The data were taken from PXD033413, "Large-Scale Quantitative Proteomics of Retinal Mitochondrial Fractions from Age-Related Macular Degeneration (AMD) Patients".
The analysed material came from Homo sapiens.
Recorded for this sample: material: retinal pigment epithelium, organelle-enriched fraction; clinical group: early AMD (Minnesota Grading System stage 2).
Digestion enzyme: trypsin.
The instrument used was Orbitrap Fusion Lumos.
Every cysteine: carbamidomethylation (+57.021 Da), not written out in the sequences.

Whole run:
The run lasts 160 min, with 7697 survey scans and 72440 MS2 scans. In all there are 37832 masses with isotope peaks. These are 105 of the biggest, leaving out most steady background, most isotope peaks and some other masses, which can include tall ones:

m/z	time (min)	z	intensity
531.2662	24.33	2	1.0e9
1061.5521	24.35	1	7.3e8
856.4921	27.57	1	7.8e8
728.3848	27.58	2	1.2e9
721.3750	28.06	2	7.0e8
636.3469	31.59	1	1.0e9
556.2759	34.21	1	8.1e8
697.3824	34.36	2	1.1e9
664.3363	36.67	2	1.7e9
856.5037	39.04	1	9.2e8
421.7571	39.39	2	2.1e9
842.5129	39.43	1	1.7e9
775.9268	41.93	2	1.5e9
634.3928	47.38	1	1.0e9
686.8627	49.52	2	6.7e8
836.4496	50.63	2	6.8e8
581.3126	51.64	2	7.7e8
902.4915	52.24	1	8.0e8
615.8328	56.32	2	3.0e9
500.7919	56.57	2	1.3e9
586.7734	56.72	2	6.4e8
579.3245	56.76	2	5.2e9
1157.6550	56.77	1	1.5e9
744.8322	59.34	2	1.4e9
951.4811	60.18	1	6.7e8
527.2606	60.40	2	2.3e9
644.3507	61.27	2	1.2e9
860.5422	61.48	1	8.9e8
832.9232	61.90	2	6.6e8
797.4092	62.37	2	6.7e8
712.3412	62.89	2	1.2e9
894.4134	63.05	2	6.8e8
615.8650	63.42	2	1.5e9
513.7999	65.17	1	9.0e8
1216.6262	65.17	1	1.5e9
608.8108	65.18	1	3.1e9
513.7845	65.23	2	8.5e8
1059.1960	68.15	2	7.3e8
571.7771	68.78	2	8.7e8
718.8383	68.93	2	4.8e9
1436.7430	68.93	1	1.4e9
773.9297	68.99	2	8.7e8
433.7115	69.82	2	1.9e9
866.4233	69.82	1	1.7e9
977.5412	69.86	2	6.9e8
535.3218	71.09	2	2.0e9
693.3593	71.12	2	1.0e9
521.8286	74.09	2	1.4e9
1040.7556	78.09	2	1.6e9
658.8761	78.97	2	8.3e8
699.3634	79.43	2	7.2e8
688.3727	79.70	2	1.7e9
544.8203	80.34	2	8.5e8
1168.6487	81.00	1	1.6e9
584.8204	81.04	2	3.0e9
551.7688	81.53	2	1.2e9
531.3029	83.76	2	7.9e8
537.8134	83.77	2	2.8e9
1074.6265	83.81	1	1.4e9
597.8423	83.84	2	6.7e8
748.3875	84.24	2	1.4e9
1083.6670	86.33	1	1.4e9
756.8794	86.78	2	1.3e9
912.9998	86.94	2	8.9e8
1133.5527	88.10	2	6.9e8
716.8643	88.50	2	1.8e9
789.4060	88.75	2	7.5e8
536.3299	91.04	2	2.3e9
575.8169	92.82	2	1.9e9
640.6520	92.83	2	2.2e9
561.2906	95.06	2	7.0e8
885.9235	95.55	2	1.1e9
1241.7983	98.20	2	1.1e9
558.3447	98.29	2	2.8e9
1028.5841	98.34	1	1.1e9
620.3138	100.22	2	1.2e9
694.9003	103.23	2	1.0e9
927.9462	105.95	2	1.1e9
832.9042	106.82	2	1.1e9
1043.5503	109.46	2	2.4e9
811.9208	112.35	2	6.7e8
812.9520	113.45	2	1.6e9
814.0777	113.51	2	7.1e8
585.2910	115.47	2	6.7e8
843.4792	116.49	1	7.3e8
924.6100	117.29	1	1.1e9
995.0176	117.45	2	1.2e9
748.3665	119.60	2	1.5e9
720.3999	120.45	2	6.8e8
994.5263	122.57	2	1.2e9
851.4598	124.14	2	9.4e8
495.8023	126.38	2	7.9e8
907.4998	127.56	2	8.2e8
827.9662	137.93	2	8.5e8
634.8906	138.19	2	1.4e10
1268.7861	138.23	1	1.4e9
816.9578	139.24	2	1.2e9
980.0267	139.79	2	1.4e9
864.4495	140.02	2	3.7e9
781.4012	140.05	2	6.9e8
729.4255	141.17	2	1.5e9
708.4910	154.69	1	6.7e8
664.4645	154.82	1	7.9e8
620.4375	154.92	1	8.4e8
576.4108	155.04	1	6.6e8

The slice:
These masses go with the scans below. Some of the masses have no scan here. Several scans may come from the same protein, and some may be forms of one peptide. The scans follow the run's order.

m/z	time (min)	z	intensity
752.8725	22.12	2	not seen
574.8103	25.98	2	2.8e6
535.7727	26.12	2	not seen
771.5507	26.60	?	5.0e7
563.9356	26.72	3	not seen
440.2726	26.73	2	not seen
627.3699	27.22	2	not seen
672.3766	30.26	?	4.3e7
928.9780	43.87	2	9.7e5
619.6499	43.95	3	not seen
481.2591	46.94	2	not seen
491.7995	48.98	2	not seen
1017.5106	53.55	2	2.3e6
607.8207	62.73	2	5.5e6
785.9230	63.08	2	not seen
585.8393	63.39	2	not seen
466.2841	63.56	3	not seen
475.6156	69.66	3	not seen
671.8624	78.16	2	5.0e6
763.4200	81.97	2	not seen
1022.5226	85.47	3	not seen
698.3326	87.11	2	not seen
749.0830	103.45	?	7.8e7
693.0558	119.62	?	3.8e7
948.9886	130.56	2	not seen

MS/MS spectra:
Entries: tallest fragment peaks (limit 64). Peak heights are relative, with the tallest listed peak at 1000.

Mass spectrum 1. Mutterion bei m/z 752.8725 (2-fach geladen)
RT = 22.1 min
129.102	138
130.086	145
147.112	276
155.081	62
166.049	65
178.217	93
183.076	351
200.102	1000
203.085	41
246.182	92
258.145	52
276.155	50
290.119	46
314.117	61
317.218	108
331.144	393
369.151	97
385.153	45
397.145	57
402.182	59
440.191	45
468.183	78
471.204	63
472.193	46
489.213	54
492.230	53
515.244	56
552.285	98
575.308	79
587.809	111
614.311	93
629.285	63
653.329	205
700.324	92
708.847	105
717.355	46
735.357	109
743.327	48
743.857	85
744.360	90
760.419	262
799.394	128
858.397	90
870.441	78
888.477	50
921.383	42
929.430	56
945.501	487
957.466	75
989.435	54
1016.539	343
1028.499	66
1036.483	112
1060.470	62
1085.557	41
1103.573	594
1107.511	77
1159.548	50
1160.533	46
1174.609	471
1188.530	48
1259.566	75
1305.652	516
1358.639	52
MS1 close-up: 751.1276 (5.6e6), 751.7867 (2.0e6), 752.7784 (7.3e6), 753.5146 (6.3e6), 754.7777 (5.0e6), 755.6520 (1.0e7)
Fragment assignments:
- y1-H2O, 129.102
- y1-NH3, 130.086
- y1, 147.112
- b2-NH3, 183.076
- b2, 200.102
- internal MA, 203.085
- y2, 246.182
- internal KE, 258.145
- internal MAS, 290.119
- b3-NH3, 314.117
- y3, 317.218
- b3, 331.144
- b4-NH3, 385.153
- b4, 402.182
- b5-H2O, 471.204
- b5-NH3, 472.193
- b5, 489.213
- y11^2+, 552.285
- y5, 575.308
- y12^2+, 587.809
- y13^2+, 653.329
- y14-NH3^2+, 708.847
- y14^2+, 717.355
- precursor-NH3^2+, 744.360
- y7, 760.419
- y8, 888.477
- y9, 945.501
- y10, 1016.539
- y11-H2O, 1085.557
- y11, 1103.573
- a12, 1160.533
- y12, 1174.609
- b12, 1188.530
- b13, 1259.566
- y13, 1305.652
- b14, 1358.639
Possible identities:
1) AQMASAGQGKEEAVK: 99%
Protein: Myosin-14 (MYH14, Q7Z406)

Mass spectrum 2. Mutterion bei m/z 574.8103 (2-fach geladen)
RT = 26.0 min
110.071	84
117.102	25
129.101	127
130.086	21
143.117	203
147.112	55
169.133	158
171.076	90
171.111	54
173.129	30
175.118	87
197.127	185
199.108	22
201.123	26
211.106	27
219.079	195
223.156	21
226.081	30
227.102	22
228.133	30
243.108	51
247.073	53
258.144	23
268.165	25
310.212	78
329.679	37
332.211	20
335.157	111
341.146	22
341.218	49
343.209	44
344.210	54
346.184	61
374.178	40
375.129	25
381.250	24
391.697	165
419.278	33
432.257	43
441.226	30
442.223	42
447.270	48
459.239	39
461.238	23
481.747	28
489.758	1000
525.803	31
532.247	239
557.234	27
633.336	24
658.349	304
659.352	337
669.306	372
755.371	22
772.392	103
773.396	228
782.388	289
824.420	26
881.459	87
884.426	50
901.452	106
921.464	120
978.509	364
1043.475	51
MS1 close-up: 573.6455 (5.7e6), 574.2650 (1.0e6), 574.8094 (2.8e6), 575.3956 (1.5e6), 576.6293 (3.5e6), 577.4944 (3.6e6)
Fragment assignments:
- immonium H, 110.071
- a2, 143.117
- internal VP-CO, 169.133
- b2, 171.111
- y1, 175.118
- internal VP, 197.127
- b3, 268.165
- internal PVL, 310.212
- y6^2+, 335.157
- y3, 346.184
- y7^2+, 391.697
- internal PVLH, 447.270
- y9^2+, 489.758
- y5, 532.247
- internal PVLHGE, 633.336
- y6, 669.306
- y7, 782.388
- y8, 881.459
- y9, 978.509
Possible identities:
1) AVPVLHGEGNR: 99%
Protein: Aryl-hydrocarbon-interacting protein-like 1 (AIPL1, Q9NZN9)
Further peaks fit a co-eluting peptide: DMQNPETGVR (2+), giving b2 247.073, b3 375.129, y4 432.257, y6 658.349, y7 772.392

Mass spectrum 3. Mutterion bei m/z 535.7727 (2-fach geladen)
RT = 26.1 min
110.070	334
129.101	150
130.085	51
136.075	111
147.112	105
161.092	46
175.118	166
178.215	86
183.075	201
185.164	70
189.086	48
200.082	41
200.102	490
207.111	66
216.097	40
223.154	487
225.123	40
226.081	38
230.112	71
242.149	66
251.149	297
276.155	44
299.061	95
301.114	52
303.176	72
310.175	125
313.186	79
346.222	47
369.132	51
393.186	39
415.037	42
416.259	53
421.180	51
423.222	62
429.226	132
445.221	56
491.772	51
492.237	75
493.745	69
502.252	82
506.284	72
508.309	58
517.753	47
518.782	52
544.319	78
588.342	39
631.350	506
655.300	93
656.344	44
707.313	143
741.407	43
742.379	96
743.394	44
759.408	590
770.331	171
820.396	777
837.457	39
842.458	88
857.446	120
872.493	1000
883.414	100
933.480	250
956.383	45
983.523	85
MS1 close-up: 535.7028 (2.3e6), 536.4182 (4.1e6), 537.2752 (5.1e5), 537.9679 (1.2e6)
Fragment assignments:
- immonium H, 110.070
- y1, 175.118
- a2, 223.154
- b2, 251.149
- b3-H2O, 346.222
- y6, 707.313
- y7, 820.396
- y8, 933.480
Possible identities:
1) HILSQEGMR: 98%
Protein: Mitochondrial adenyl nucleotide antiporter SLC25A23 (SLC25A23, Q9BV35)
Further peaks fit a co-eluting peptide: AQLQSQLQR (2+), giving b2 200.102, y2 303.176, b3 313.186, y3 416.259, y4 544.319, y5 631.350, y6 759.408, y7 872.493

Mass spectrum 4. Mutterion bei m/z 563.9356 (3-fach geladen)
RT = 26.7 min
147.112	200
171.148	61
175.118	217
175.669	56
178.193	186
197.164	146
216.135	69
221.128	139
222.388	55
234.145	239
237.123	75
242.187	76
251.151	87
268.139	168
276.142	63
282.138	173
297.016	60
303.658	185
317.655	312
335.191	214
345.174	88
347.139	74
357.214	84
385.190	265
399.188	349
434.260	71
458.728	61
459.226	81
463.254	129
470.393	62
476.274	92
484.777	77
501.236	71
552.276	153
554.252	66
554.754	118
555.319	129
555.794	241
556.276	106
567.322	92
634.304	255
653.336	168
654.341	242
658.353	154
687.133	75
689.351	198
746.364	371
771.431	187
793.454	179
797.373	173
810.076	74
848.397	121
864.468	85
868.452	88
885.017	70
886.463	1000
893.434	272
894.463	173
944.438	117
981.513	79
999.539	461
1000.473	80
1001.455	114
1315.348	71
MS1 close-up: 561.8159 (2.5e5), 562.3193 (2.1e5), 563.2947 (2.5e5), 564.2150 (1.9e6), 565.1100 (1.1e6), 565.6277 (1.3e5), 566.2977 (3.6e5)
Fragment assignments:
- y1, 147.112
- y2-H2O, 216.135
- y2, 234.145
- b5^2+, 282.138
- b6^2+, 317.655
- y7^2+, 345.174
- b7^2+, 399.188
- y5, 463.254
- b9^2+, 501.236
- b6, 634.304
- y7, 689.351
- y8, 746.364
- b7, 797.373
- y9, 893.434
- b8, 944.438
- b9, 1001.455
Possible identities:
1) GDRPHAYFGPEASASK: 99%
Protein: Alpha-N-acetylgalactosaminide alpha-2,6-sialyltransferase 2 (ST6GALNAC2, Q9UJ37)
Further peaks fit a co-eluting peptide: KIDLSHVTSK (2+), giving b2 242.187, y3 335.191, b3 357.214, y4 434.260, y6 658.353, y7 771.431, b7 793.454, y8 886.463, y9 999.539

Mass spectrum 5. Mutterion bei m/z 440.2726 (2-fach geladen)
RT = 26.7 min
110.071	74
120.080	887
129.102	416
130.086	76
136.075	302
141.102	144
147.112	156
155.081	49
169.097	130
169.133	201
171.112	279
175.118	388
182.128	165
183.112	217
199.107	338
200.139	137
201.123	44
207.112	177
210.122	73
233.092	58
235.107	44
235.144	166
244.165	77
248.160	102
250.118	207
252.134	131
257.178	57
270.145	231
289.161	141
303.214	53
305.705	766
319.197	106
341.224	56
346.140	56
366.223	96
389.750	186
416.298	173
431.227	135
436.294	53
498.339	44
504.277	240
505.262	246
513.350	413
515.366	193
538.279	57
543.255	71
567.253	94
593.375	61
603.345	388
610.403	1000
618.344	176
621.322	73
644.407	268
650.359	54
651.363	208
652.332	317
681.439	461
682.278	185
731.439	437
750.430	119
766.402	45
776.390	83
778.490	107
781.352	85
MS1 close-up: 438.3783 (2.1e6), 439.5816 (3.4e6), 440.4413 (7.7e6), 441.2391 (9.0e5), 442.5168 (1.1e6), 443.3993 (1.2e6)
Fragment assignments:
- a2, 171.112
- y1, 175.118
- b2, 199.107
- b3-H2O, 252.134
- y4^2+, 257.178
- b3, 270.145
- y2, 303.214
- y5^2+, 305.705
- y6^2+, 341.224
- y7^2+, 389.750
- y3, 416.298
- internal PPIK, 436.294
- y4, 513.350
- y5-NH3, 593.375
- y5, 610.403
- y6, 681.439
- y7, 778.490
Possible identities:
1) TPAPPIKR: 99%
Protein: NADH dehydrogenase [ubiquinone] 1 alpha subcomplex subunit 7 (NDUFA7, O95182)

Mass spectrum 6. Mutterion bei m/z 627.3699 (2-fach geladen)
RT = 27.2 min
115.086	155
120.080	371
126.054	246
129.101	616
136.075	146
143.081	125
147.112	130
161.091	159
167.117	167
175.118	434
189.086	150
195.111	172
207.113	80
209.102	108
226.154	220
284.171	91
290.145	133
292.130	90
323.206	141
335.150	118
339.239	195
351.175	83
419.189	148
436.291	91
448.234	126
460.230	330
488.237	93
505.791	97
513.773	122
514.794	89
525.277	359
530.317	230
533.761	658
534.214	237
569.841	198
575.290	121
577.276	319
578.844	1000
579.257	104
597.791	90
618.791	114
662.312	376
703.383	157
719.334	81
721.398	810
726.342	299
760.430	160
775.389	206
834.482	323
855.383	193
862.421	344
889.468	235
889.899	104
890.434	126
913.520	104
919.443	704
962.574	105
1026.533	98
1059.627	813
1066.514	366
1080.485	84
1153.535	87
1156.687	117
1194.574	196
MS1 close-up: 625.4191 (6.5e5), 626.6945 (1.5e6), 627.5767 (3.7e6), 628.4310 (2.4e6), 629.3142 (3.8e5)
Fragment assignments:
- y1-H2O, 129.101
- y1, 147.112
- a2, 167.117
- b2, 195.111
- y2, 284.171
- internal PPK, 323.206
- internal PKL, 339.239
- internal PPKL, 436.291
- y5, 525.277
- y10^2+, 530.317
- y11-H2O^2+, 569.841
- internal PVGPSH, 575.290
- y11^2+, 578.844
- y7-H2O, 703.383
- y7, 721.398
- y8, 834.482
- y9, 962.574
- y10, 1059.627
- y11, 1156.687
Possible identities:
1) PPPKLPVGPSHK: 99%
Protein: NADH dehydrogenase [ubiquinone] 1 alpha subcomplex subunit 7 (NDUFA7, O95182)

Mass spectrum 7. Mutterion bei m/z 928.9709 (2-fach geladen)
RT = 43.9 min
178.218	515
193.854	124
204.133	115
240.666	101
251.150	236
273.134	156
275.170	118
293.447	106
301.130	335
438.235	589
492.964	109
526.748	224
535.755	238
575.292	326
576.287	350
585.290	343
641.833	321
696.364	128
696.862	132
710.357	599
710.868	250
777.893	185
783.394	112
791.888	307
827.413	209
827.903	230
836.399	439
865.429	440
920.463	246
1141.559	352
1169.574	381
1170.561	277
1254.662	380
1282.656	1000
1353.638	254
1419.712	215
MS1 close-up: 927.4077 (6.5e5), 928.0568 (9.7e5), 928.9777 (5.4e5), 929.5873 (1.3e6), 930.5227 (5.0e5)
Fragment assignments:
- y2, 204.133
- b2, 251.150
- internal HY-CO, 273.134
- y3, 275.170
- internal HY, 301.130
- y4, 438.235
- b9-H2O^2+, 526.748
- b9^2+, 535.755
- y5, 575.292
- b10-H2O^2+, 576.287
- b10^2+, 585.290
- b11^2+, 641.833
- b12^2+, 710.357
- b13^2+, 791.888
- b14^2+, 827.413
- b7, 836.399
- precursor-NH3^2+, 920.463
- b10, 1169.574
- a11, 1254.662
- b11, 1282.656
- b12, 1419.712
Possible identities:
1) HLRDQADFSVLHYAGK: 99%
Protein: Myosin-14 (MYH14, Q7Z406)

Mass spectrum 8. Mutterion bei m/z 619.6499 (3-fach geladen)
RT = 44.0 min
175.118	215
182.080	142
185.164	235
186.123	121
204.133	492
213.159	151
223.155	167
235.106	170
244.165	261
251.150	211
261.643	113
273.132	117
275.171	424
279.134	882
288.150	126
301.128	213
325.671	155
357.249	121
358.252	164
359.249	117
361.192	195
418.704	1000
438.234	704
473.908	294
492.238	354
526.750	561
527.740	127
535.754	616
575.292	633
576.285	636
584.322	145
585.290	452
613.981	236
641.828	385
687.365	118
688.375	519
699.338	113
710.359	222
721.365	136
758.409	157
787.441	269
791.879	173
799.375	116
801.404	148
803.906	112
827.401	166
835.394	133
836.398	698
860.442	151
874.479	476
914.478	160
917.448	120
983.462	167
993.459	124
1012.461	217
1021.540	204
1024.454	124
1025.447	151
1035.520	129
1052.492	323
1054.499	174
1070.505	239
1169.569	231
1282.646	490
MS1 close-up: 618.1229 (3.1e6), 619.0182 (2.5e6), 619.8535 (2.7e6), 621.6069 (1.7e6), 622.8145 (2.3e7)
The same neutral mass as scan 7, at another charge and at about the same time. Shared peaks include that scan's b11^2+, b12^2+, b13^2+, b14^2+, y2, y3, y4 and y5.
Fragment assignments:
- internal VL-CO, 185.164
- y2-H2O, 186.123
- y2, 204.133
- internal VL, 213.159
- a2, 223.155
- internal FS, 235.106
- b2, 251.150
- b4^2+, 261.643
- internal HY-CO, 273.132
- y3, 275.171
- y5^2+, 288.150
- internal HY, 301.128
- b5^2+, 325.671
- b6^2+, 361.192
- b7^2+, 418.704
- y4, 438.234
- b8^2+, 492.238
- b9-H2O^2+, 526.750
- b9^2+, 535.754
- y5, 575.292
- b10-H2O^2+, 576.285
- b10^2+, 585.290
- precursor-NH3^3+, 613.981
- b11^2+, 641.828
- y6, 688.375
- b12^2+, 710.359
- b6, 721.365
- y7, 787.441
- b13^2+, 791.879
- y14^2+, 803.906
- b14^2+, 827.401
- b7, 836.398
- y15^2+, 860.442
- y8, 874.479
- b8, 983.462
- y9, 1021.540
- b9-H2O, 1052.492
- b9, 1070.505
- b10, 1169.569
- b11, 1282.646
Possible identities:
1) HLRDQADFSVLHYAGK: 99%
Protein: Myosin-14 (MYH14, Q7Z406)

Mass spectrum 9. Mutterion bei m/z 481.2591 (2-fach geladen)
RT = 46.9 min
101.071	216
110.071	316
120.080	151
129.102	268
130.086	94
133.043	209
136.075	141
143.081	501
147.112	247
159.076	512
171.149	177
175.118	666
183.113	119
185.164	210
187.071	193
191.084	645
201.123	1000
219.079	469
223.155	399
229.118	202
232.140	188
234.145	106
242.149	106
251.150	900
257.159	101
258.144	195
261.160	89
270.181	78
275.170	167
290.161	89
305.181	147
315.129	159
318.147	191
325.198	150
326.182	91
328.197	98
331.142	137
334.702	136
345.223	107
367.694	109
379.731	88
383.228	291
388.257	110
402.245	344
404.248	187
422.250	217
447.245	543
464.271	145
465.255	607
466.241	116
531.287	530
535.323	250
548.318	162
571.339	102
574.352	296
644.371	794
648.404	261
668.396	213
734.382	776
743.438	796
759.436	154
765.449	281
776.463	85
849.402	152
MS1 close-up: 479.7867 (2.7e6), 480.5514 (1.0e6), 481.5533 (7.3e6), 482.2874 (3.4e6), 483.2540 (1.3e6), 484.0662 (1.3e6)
Fragment assignments:
- y1, 175.118
- a2, 191.084
- b2, 219.079
- b3, 318.147
- y3-NH3, 328.197
- y3, 345.223
- y4, 402.245
- y5, 531.287
- y6, 644.371
- y7, 743.438
Possible identities:
1) SMVLEGGIR: 99%
Protein: Mitochondrial adenyl nucleotide antiporter SLC25A23 (SLC25A23, Q9BV35)

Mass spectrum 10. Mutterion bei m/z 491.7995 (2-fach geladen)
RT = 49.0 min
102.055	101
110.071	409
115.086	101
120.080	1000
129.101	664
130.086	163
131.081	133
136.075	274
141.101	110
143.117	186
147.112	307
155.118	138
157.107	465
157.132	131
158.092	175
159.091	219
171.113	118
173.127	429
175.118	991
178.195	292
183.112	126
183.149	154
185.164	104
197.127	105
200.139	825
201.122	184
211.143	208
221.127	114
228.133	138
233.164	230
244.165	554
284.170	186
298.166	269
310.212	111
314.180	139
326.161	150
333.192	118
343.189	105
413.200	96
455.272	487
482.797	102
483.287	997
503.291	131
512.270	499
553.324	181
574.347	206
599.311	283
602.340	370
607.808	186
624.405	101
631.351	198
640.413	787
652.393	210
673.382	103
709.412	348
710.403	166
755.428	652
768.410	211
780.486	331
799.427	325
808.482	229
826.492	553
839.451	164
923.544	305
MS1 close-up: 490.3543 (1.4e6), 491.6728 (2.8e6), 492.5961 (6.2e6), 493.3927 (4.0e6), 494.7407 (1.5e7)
Fragment assignments:
- y1-H2O, 157.107
- y1-NH3, 158.092
- immonium W, 159.091
- y1, 175.118
- internal PIV, 310.212
- y3-NH3, 314.180
- b2-NH3, 326.161
- b2, 343.189
- precursor-H2O^2+, 482.797
- precursor-NH3^2+, 483.287
- b4, 553.324
- y6, 640.413
- b5, 652.393
- b6, 709.412
- a7, 780.486
- b7, 808.482
- y7, 826.492
Possible identities:
1) RWPIVGVR: 99%
Protein: Glycerol-3-phosphate dehydrogenase, mitochondrial (GPD2, P43304)

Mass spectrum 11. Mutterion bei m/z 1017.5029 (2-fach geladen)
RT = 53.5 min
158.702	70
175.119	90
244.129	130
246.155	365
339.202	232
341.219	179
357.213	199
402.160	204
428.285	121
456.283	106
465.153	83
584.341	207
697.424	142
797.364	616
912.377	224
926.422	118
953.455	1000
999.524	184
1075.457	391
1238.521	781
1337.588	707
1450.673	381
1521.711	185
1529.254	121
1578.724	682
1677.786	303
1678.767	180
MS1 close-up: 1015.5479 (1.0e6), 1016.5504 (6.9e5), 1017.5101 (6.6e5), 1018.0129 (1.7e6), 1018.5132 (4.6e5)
Fragment assignments:
- y1, 175.119
- b2, 244.129
- y2, 246.155
- b3-H2O, 339.202
- internal LVGA, 341.219
- b3, 357.213
- a4, 428.285
- b4, 456.283
- b6, 584.341
- b7, 697.424
- y7, 797.364
- y9, 1075.457
- y10, 1238.521
- y11, 1337.588
- y12, 1450.673
- y13, 1521.711
- y14, 1578.724
- y15, 1677.786
Possible identities:
1) DKLVGAIVYYDGQHNDAR: 99%
Protein: Glycerol-3-phosphate dehydrogenase, mitochondrial (GPD2, P43304)

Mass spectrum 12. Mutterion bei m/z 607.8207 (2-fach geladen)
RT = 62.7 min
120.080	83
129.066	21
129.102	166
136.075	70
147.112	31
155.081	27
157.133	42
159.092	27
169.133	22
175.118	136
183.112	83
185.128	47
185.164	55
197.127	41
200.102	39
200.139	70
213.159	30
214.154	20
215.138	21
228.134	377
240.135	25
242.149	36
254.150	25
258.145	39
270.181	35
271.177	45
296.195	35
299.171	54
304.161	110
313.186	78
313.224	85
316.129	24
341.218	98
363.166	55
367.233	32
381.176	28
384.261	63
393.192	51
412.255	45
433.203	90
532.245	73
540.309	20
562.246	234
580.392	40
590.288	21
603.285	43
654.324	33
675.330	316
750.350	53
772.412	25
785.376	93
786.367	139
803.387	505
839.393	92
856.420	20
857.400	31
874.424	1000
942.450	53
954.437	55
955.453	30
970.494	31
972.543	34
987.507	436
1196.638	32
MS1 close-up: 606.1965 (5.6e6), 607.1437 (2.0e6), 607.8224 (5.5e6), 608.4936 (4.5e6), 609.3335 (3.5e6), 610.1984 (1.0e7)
Fragment assignments:
- b2, 129.066
- internal LA-CO, 157.133
- y1, 175.118
- internal LA, 185.128
- internal VL-CO, 185.164
- internal AQ, 200.102
- a3, 200.139
- internal VL, 213.159
- internal QL-CO, 214.154
- b3, 228.134
- internal QL, 242.149
- internal GVL, 270.181
- y2, 304.161
- internal LAQ, 313.186
- a4, 313.224
- b4, 341.218
- a5, 384.261
- y6-H2O^2+, 393.192
- b5, 412.255
- y3, 433.203
- b6, 540.309
- y4, 562.246
- y5, 675.330
- y6-H2O, 785.376
- y6-NH3, 786.367
- y6, 803.387
- y7-H2O, 856.420
- y7-NH3, 857.400
- y7, 874.424
- y8, 987.507
Possible identities:
1) AGVLAQLEEER: 99%
Protein: Myosin-14 (MYH14, Q7Z406)

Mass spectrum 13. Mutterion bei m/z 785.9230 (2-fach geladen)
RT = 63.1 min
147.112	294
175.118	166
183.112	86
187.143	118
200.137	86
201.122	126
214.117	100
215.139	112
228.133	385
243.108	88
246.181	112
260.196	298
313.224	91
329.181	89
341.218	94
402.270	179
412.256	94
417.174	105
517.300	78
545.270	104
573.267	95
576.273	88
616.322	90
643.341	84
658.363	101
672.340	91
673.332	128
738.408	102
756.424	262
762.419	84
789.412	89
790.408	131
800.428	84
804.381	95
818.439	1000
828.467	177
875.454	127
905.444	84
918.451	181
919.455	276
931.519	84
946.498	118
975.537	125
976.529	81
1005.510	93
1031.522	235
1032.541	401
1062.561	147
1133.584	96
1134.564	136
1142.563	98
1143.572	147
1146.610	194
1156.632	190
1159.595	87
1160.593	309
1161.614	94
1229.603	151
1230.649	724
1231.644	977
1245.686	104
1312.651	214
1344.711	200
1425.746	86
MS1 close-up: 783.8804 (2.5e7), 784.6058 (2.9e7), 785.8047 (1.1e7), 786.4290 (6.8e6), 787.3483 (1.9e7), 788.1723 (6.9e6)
Against scan 12, the neutral mass is about 356.20 Da heavier. Shared peaks include that scan's b3, b4 and b5. Moved by the same mass: scan 12's y3 to 789.412 (y6 here), y4 to 918.451 (y7 here), y5 to 1031.522 (y8 here), y6 to 1159.595 (y9 here), y7 to 1230.649 (y10 here).
Fragment assignments:
- y1, 147.112
- a3, 200.137
- b3, 228.133
- y2, 260.196
- a4, 313.224
- b4, 341.218
- b5, 412.256
- y5-NH3, 643.341
- y6, 789.412
- y7, 918.451
- y8, 1031.522
- y9-NH3, 1142.563
- y9, 1159.595
- y10, 1230.649
- y10 13C, 1231.644
- y12-NH3, 1425.746
Possible identities:
1) AGVLAQLEEERDLK: 99%
Protein: Myosin-14 (MYH14, Q7Z406)

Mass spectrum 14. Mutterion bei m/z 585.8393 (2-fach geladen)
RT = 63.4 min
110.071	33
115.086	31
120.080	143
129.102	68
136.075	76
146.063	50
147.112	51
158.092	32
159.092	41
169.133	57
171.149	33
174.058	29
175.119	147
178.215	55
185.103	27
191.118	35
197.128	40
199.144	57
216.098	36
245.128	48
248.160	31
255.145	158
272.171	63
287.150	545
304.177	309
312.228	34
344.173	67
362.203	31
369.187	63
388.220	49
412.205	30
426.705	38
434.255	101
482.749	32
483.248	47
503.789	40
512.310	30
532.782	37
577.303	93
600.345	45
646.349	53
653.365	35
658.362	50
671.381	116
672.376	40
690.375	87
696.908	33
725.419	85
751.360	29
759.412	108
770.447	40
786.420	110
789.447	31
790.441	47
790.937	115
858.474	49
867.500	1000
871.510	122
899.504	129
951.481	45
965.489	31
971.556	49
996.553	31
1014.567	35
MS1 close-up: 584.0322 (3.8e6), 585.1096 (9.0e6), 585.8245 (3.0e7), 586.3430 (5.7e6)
Fragment assignments:
- immonium F, 120.080
- y1-NH3, 158.092
- internal PV-CO, 169.133
- y1, 175.119
- internal PV, 197.128
- internal SQ, 216.098
- y2-NH3, 255.145
- y2, 272.171
- b2-NH3, 287.150
- b2, 304.177
- y8^2+, 434.255
- y9-NH3^2+, 503.789
- y9^2+, 512.310
- y5, 600.345
- y6-H2O, 653.365
- b6, 658.362
- y6, 671.381
- y7, 770.447
- b7, 786.420
- y8, 867.500
- a8, 871.510
- b8, 899.504
- b9, 996.553
Possible identities:
1) FRPVASQLPR: 99%
Protein: Prohibitin 1 (PHB1, P35232)

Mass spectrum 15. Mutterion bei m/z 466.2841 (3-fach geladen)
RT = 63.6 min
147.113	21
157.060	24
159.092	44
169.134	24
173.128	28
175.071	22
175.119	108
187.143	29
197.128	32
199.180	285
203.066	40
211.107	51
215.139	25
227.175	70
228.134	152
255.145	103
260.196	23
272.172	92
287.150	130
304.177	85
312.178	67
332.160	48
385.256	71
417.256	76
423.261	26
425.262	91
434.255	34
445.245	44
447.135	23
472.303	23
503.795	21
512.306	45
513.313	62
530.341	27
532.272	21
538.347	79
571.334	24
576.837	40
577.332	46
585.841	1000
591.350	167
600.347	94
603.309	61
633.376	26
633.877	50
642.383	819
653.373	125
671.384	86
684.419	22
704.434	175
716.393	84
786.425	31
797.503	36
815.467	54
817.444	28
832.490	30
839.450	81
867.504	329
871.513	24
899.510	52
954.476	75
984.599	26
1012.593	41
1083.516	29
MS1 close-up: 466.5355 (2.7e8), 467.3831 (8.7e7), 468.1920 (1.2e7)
Compared with scan 14, the neutral mass is about 226.17 Da heavier. Recurring here: scan 14's y1, y2, y5, y6, y8, y8^2+ and y9^2+. Shifted by that mass: scan 14's b2 to 530.341 (b4 here), b7 to 1012.593 (b9 here).
Fragment assignments:
- internal PV-CO, 169.134
- y1, 175.119
- internal PV, 197.128
- a2, 199.180
- b2, 227.175
- y2-NH3, 255.145
- y2, 272.172
- internal FR, 304.177
- y3, 385.256
- y8^2+, 434.255
- y9-NH3^2+, 503.795
- y9^2+, 512.306
- y4, 513.313
- b4, 530.341
- y10-H2O^2+, 576.837
- y10-NH3^2+, 577.332
- y10^2+, 585.841
- y5, 600.347
- y11-H2O^2+, 633.376
- y11^2+, 642.383
- y6-H2O, 653.373
- y6, 671.384
- b7, 797.503
- y8, 867.504
- a9, 984.599
- b9, 1012.593
Possible identities:
1) ILFRPVASQLPR: 99%
Protein: Prohibitin 1 (PHB1, P35232)
Further peaks fit a co-eluting peptide: ISDEDWDIIHR (3+), giving y2 312.178, y3 425.262, y4 538.347, y6 839.450, y7 954.476, y8 1083.516

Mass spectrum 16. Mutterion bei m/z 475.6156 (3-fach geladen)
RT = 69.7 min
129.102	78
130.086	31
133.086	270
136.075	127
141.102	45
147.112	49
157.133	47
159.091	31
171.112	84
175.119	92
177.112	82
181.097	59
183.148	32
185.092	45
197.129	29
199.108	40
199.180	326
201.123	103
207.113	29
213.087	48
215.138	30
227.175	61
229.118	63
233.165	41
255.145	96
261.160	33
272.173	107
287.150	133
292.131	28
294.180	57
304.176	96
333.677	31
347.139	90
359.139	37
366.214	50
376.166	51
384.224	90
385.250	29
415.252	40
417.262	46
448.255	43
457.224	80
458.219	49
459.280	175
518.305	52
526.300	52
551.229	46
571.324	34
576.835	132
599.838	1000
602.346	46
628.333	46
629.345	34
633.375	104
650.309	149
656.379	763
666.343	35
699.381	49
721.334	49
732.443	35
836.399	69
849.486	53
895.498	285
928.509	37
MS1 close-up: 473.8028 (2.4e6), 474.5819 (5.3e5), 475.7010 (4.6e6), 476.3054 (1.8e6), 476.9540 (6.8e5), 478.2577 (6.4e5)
Against scan 15, this peptide measures about 27.99 Da heavier. Recurring here: that scan's b2, y1, y2 and y3. Moved by the same mass, divided by the ion's charge: scan 15's y5 to 628.333, y6 to 699.381, y8 to 895.498, y8^2+ to 448.255, y9^2+ to 526.300.
Fragment assignments:
- internal VA, 171.112
- y1, 175.119
- internal PV, 197.129
- a2, 199.180
- b2, 227.175
- internal LF-CO, 233.165
- y2-NH3, 255.145
- internal LF, 261.160
- y2, 272.173
- internal FR, 304.176
- y3, 385.250
- internal LFR, 417.262
- y8^2+, 448.255
- y9^2+, 526.300
- y10^2+, 599.838
- y5, 628.333
- y11^2+, 656.379
- y6, 699.381
- y8, 895.498
Possible identities:
1) ILFRPVAS[Formyl]QLPR: 85%
Protein: Prohibitin 1 (PHB1, P35232)

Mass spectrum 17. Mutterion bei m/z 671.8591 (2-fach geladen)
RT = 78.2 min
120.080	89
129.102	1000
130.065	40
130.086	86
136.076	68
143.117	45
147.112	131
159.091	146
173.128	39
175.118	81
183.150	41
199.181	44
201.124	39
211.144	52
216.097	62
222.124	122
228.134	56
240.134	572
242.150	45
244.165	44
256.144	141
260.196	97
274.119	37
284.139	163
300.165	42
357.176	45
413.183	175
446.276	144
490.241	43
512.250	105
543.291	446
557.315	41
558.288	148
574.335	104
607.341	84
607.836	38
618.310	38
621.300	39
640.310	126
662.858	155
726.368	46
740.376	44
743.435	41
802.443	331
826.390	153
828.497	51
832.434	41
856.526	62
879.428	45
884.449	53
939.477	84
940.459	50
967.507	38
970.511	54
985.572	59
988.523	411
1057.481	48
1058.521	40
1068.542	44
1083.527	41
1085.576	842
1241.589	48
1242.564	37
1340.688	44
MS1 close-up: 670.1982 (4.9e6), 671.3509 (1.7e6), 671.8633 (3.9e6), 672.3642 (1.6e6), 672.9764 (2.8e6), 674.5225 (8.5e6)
Fragment assignments:
- y1-H2O, 129.102
- y1-NH3, 130.086
- y1, 147.112
- immonium W, 159.091
- internal VQ, 228.134
- b2-H2O, 240.134
- internal PW-CO, 256.144
- y2, 260.196
- internal PW, 284.139
- internal EVQ, 357.176
- internal PWE, 413.183
- y3, 446.276
- internal PWEV, 512.250
- y8^2+, 543.291
- y4, 574.335
- y9^2+, 607.341
- internal PWEVQ, 640.310
- precursor-H2O^2+, 662.858
- y6, 802.443
- internal PWEVQW, 826.390
- b7-H2O, 879.428
- y7-H2O, 970.511
- y7, 988.523
- y8-NH3, 1068.542
- b8, 1083.527
- y8, 1085.576
Possible identities:
1) EKPWEVQWLK: 99%
Protein: Aryl-hydrocarbon-interacting protein-like 1 (AIPL1, Q9NZN9)

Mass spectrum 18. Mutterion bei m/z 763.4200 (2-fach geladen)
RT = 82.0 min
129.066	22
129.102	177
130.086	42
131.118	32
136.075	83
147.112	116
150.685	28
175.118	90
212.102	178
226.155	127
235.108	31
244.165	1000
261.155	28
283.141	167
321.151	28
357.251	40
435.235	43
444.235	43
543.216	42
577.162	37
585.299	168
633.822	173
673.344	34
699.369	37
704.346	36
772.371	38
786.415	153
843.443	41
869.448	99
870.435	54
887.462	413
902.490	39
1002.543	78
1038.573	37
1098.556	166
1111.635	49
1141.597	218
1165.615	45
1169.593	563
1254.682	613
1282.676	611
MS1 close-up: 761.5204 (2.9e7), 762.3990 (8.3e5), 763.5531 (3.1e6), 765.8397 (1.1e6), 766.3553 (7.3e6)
Fragment assignments:
- y1-H2O, 129.102
- y1-NH3, 130.086
- immonium Y, 136.075
- y1, 147.112
- internal PN, 212.102
- y2-H2O, 226.155
- y2, 244.165
- internal PNA, 283.141
- y3, 357.251
- b7^2+, 444.235
- b4-NH3, 543.216
- b10^2+, 585.299
- b6, 786.415
- b7-H2O, 869.448
- b7-NH3, 870.435
- b7, 887.462
- b9, 1098.556
- a10, 1141.597
- b10, 1169.593
- a11, 1254.682
- b11, 1282.676
Possible identities:
1) [Gln->pyro-Glu]-QRYEILTPNAIPK: 99%
Protein: Myosin-14 (MYH14, Q7Z406) (or a close relative)

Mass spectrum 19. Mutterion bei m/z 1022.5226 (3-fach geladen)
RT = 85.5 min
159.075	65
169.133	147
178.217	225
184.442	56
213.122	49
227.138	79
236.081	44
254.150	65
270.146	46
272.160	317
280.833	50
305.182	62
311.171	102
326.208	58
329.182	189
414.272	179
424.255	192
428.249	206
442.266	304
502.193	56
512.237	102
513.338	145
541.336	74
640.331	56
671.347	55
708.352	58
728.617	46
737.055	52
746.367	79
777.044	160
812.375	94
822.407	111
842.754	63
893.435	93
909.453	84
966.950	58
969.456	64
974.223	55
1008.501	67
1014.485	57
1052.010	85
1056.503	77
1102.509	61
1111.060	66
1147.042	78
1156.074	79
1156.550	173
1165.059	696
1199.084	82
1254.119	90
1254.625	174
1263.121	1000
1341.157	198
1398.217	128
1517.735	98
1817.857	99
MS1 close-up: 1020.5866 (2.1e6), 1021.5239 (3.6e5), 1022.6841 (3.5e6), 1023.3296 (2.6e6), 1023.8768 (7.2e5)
Fragment assignments:
- b2, 159.075
- b3-H2O, 254.150
- b3, 272.160
- y3, 305.182
- a5, 414.272
- b5-H2O, 424.255
- b5, 442.266
- internal PEGLD, 512.237
- a6, 513.338
- b6, 541.336
- internal PEGLDK, 640.331
- y7-H2O, 671.347
- y8, 746.367
- y9, 893.435
- y17^2+, 909.453
- y18^2+, 966.950
- y19-H2O^2+, 1014.485
- y20^2+, 1052.010
- y10, 1056.503
- y22-H2O^2+, 1156.074
- y22-NH3^2+, 1156.550
- y22^2+, 1165.059
- y24-H2O^2+, 1254.119
- y24-NH3^2+, 1254.625
- y24^2+, 1263.121
- y26^2+, 1341.157
- y14, 1517.735
- y17, 1817.857
Possible identities:
1) SAILGVPVPEGLDKGDRPHAYFGPEASASK: 90%
Protein: Alpha-N-acetylgalactosaminide alpha-2,6-sialyltransferase 2 (ST6GALNAC2, Q9UJ37)

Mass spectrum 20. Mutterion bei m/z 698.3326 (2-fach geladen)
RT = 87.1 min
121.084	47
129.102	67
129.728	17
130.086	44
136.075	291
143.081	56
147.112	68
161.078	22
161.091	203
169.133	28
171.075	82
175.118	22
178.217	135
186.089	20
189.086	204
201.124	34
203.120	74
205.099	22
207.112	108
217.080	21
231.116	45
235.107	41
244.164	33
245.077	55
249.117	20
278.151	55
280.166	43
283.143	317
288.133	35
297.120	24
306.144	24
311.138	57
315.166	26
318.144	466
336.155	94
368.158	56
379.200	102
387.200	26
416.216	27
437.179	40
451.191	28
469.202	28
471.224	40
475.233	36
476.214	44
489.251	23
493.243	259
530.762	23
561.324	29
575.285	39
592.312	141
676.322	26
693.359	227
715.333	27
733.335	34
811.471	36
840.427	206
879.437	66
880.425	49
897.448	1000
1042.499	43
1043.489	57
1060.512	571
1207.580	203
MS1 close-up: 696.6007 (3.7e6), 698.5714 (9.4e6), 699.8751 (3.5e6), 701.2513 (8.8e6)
Fragment assignments:
- y1-H2O, 129.102
- y1-NH3, 130.086
- immonium Y, 136.075
- y1, 147.112
- a2, 161.091
- b2-H2O, 171.075
- b2, 189.086
- internal TV, 201.124
- internal GF, 205.099
- internal SF-CO, 207.112
- internal SF, 235.107
- y2, 278.151
- internal FY-CO, 283.143
- internal GFT-H2O, 288.133
- internal GFT, 306.144
- internal FY, 311.138
- internal TVN, 315.166
- b3-H2O, 318.144
- b3, 336.155
- internal FYG, 368.158
- y3, 379.200
- internal TVNT, 416.216
- y4-H2O, 475.233
- y4-NH3, 476.214
- y4, 493.243
- y9^2+, 530.762
- y5-NH3, 575.285
- y5, 592.312
- y6, 693.359
- y7, 840.427
- y8-H2O, 879.437
- y8-NH3, 880.425
- y8, 897.448
- y9-H2O, 1042.499
- y9-NH3, 1043.489
- y9, 1060.512
- y10, 1207.580
Possible identities:
1) TSFYGFTVNTMK: 99%
Protein: Alpha-N-acetylgalactosaminide alpha-2,6-sialyltransferase 2 (ST6GALNAC2, Q9UJ37)

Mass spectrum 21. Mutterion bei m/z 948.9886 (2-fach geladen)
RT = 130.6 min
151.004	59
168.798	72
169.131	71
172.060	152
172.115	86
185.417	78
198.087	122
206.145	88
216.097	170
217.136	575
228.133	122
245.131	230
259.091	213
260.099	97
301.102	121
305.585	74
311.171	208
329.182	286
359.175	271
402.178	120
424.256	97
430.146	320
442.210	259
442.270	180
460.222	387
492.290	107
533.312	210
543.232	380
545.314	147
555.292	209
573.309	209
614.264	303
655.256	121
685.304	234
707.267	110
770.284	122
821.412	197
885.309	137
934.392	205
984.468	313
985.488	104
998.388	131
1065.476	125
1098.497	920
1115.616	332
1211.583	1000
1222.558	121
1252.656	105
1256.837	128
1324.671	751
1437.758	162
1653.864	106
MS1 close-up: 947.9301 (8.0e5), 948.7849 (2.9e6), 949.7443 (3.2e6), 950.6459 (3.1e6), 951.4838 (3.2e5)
Fragment assignments:
- internal NT-H2O, 198.087
- internal NT, 216.097
- a2, 217.136
- internal IN, 228.133
- b2, 245.131
- internal INT-H2O, 311.171
- internal INT, 329.182
- b3, 359.175
- internal QCL, 402.178
- b4-H2O, 442.210
- b4, 460.222
- y4, 533.312
- a5, 545.314
- b5-H2O, 555.292
- b5, 573.309
- y6, 821.412
- y7, 984.468
- y8, 1098.497
- y9, 1211.583
- y10, 1324.671
- y11, 1437.758
Possible identities:
1) MINTLILNYCQCLLK: 99%
Protein: Aryl-hydrocarbon-interacting protein-like 1 (AIPL1, Q9NZN9)

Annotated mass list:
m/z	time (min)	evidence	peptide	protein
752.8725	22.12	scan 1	AQMASAGQGKEEAVK	MYH14
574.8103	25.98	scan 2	AVPVLHGEGNR	AIPL1
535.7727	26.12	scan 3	HILSQEGMR	SLC25A23
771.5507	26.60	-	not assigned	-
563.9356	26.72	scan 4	GDRPHAYFGPEASASK	ST6GALNAC2
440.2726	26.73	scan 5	TPAPPIKR	NDUFA7
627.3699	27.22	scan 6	PPPKLPVGPSHK	NDUFA7
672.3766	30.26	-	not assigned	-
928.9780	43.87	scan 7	HLRDQADFSVLHYAGK	MYH14
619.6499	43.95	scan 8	HLRDQADFSVLHYAGK	MYH14
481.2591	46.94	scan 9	SMVLEGGIR	SLC25A23
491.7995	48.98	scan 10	RWPIVGVR	GPD2
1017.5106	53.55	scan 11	DKLVGAIVYYDGQHNDAR	GPD2
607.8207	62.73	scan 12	AGVLAQLEEER	MYH14
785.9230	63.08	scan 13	AGVLAQLEEERDLK	MYH14
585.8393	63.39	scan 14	FRPVASQLPR	PHB1
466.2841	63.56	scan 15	ILFRPVASQLPR	PHB1
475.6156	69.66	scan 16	ILFRPVAS[Formyl]QLPR	PHB1
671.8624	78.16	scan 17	EKPWEVQWLK	AIPL1
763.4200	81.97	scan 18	[Gln->pyro-Glu]-QRYEILTPNAIPK	MYH14 (or a close relative)
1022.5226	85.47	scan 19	SAILGVPVPEGLDKGDRPHAYFGPEASASK	ST6GALNAC2
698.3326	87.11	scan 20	TSFYGFTVNTMK	ST6GALNAC2
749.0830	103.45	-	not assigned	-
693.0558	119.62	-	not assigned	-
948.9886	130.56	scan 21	MINTLILNYCQCLLK	AIPL1

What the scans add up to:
- Scans 1, 7, 8, 12, 13 and 18: 5 peptides of Myosin-14 (MYH14, Q7Z406). These scans cover residues 587-602, 743-755, 789-802 and 1648-1662 of its 1995 residues. 1 of the peptides could also come from a close relative.
- Scans 2, 17 and 21: 3 peptides of Aryl-hydrocarbon-interacting protein-like 1 (AIPL1, Q9NZN9). These scans cover residues 177-187, 215-224 and 228-242 of its 384 residues.
- Scans 3 and 9: 2 peptides of Mitochondrial adenyl nucleotide antiporter SLC25A23 (SLC25A23, Q9BV35). These scans cover residues 231-239 and 424-432 of its 468 residues.
- Scans 4, 19 and 20: 3 peptides of Alpha-N-acetylgalactosaminide alpha-2,6-sialyltransferase 2 (ST6GALNAC2, Q9UJ37). These scans cover residues 194-205 and 242-271 of its 374 residues.
- Scans 5 and 6: 2 peptides of NADH dehydrogenase [ubiquinone] 1 alpha subcomplex subunit 7 (NDUFA7, O95182). These scans cover residues 37-48 and 96-103 of its 113 residues.
- Scans 10 and 11: 2 peptides of Glycerol-3-phosphate dehydrogenase, mitochondrial (GPD2, P43304). These scans cover residues 210-227 and 518-525 of its 727 residues.
- Scans 14, 15 and 16: 2 peptides of Prohibitin 1 (PHB1, P35232). These scans cover residues 94-105 of its 272 residues.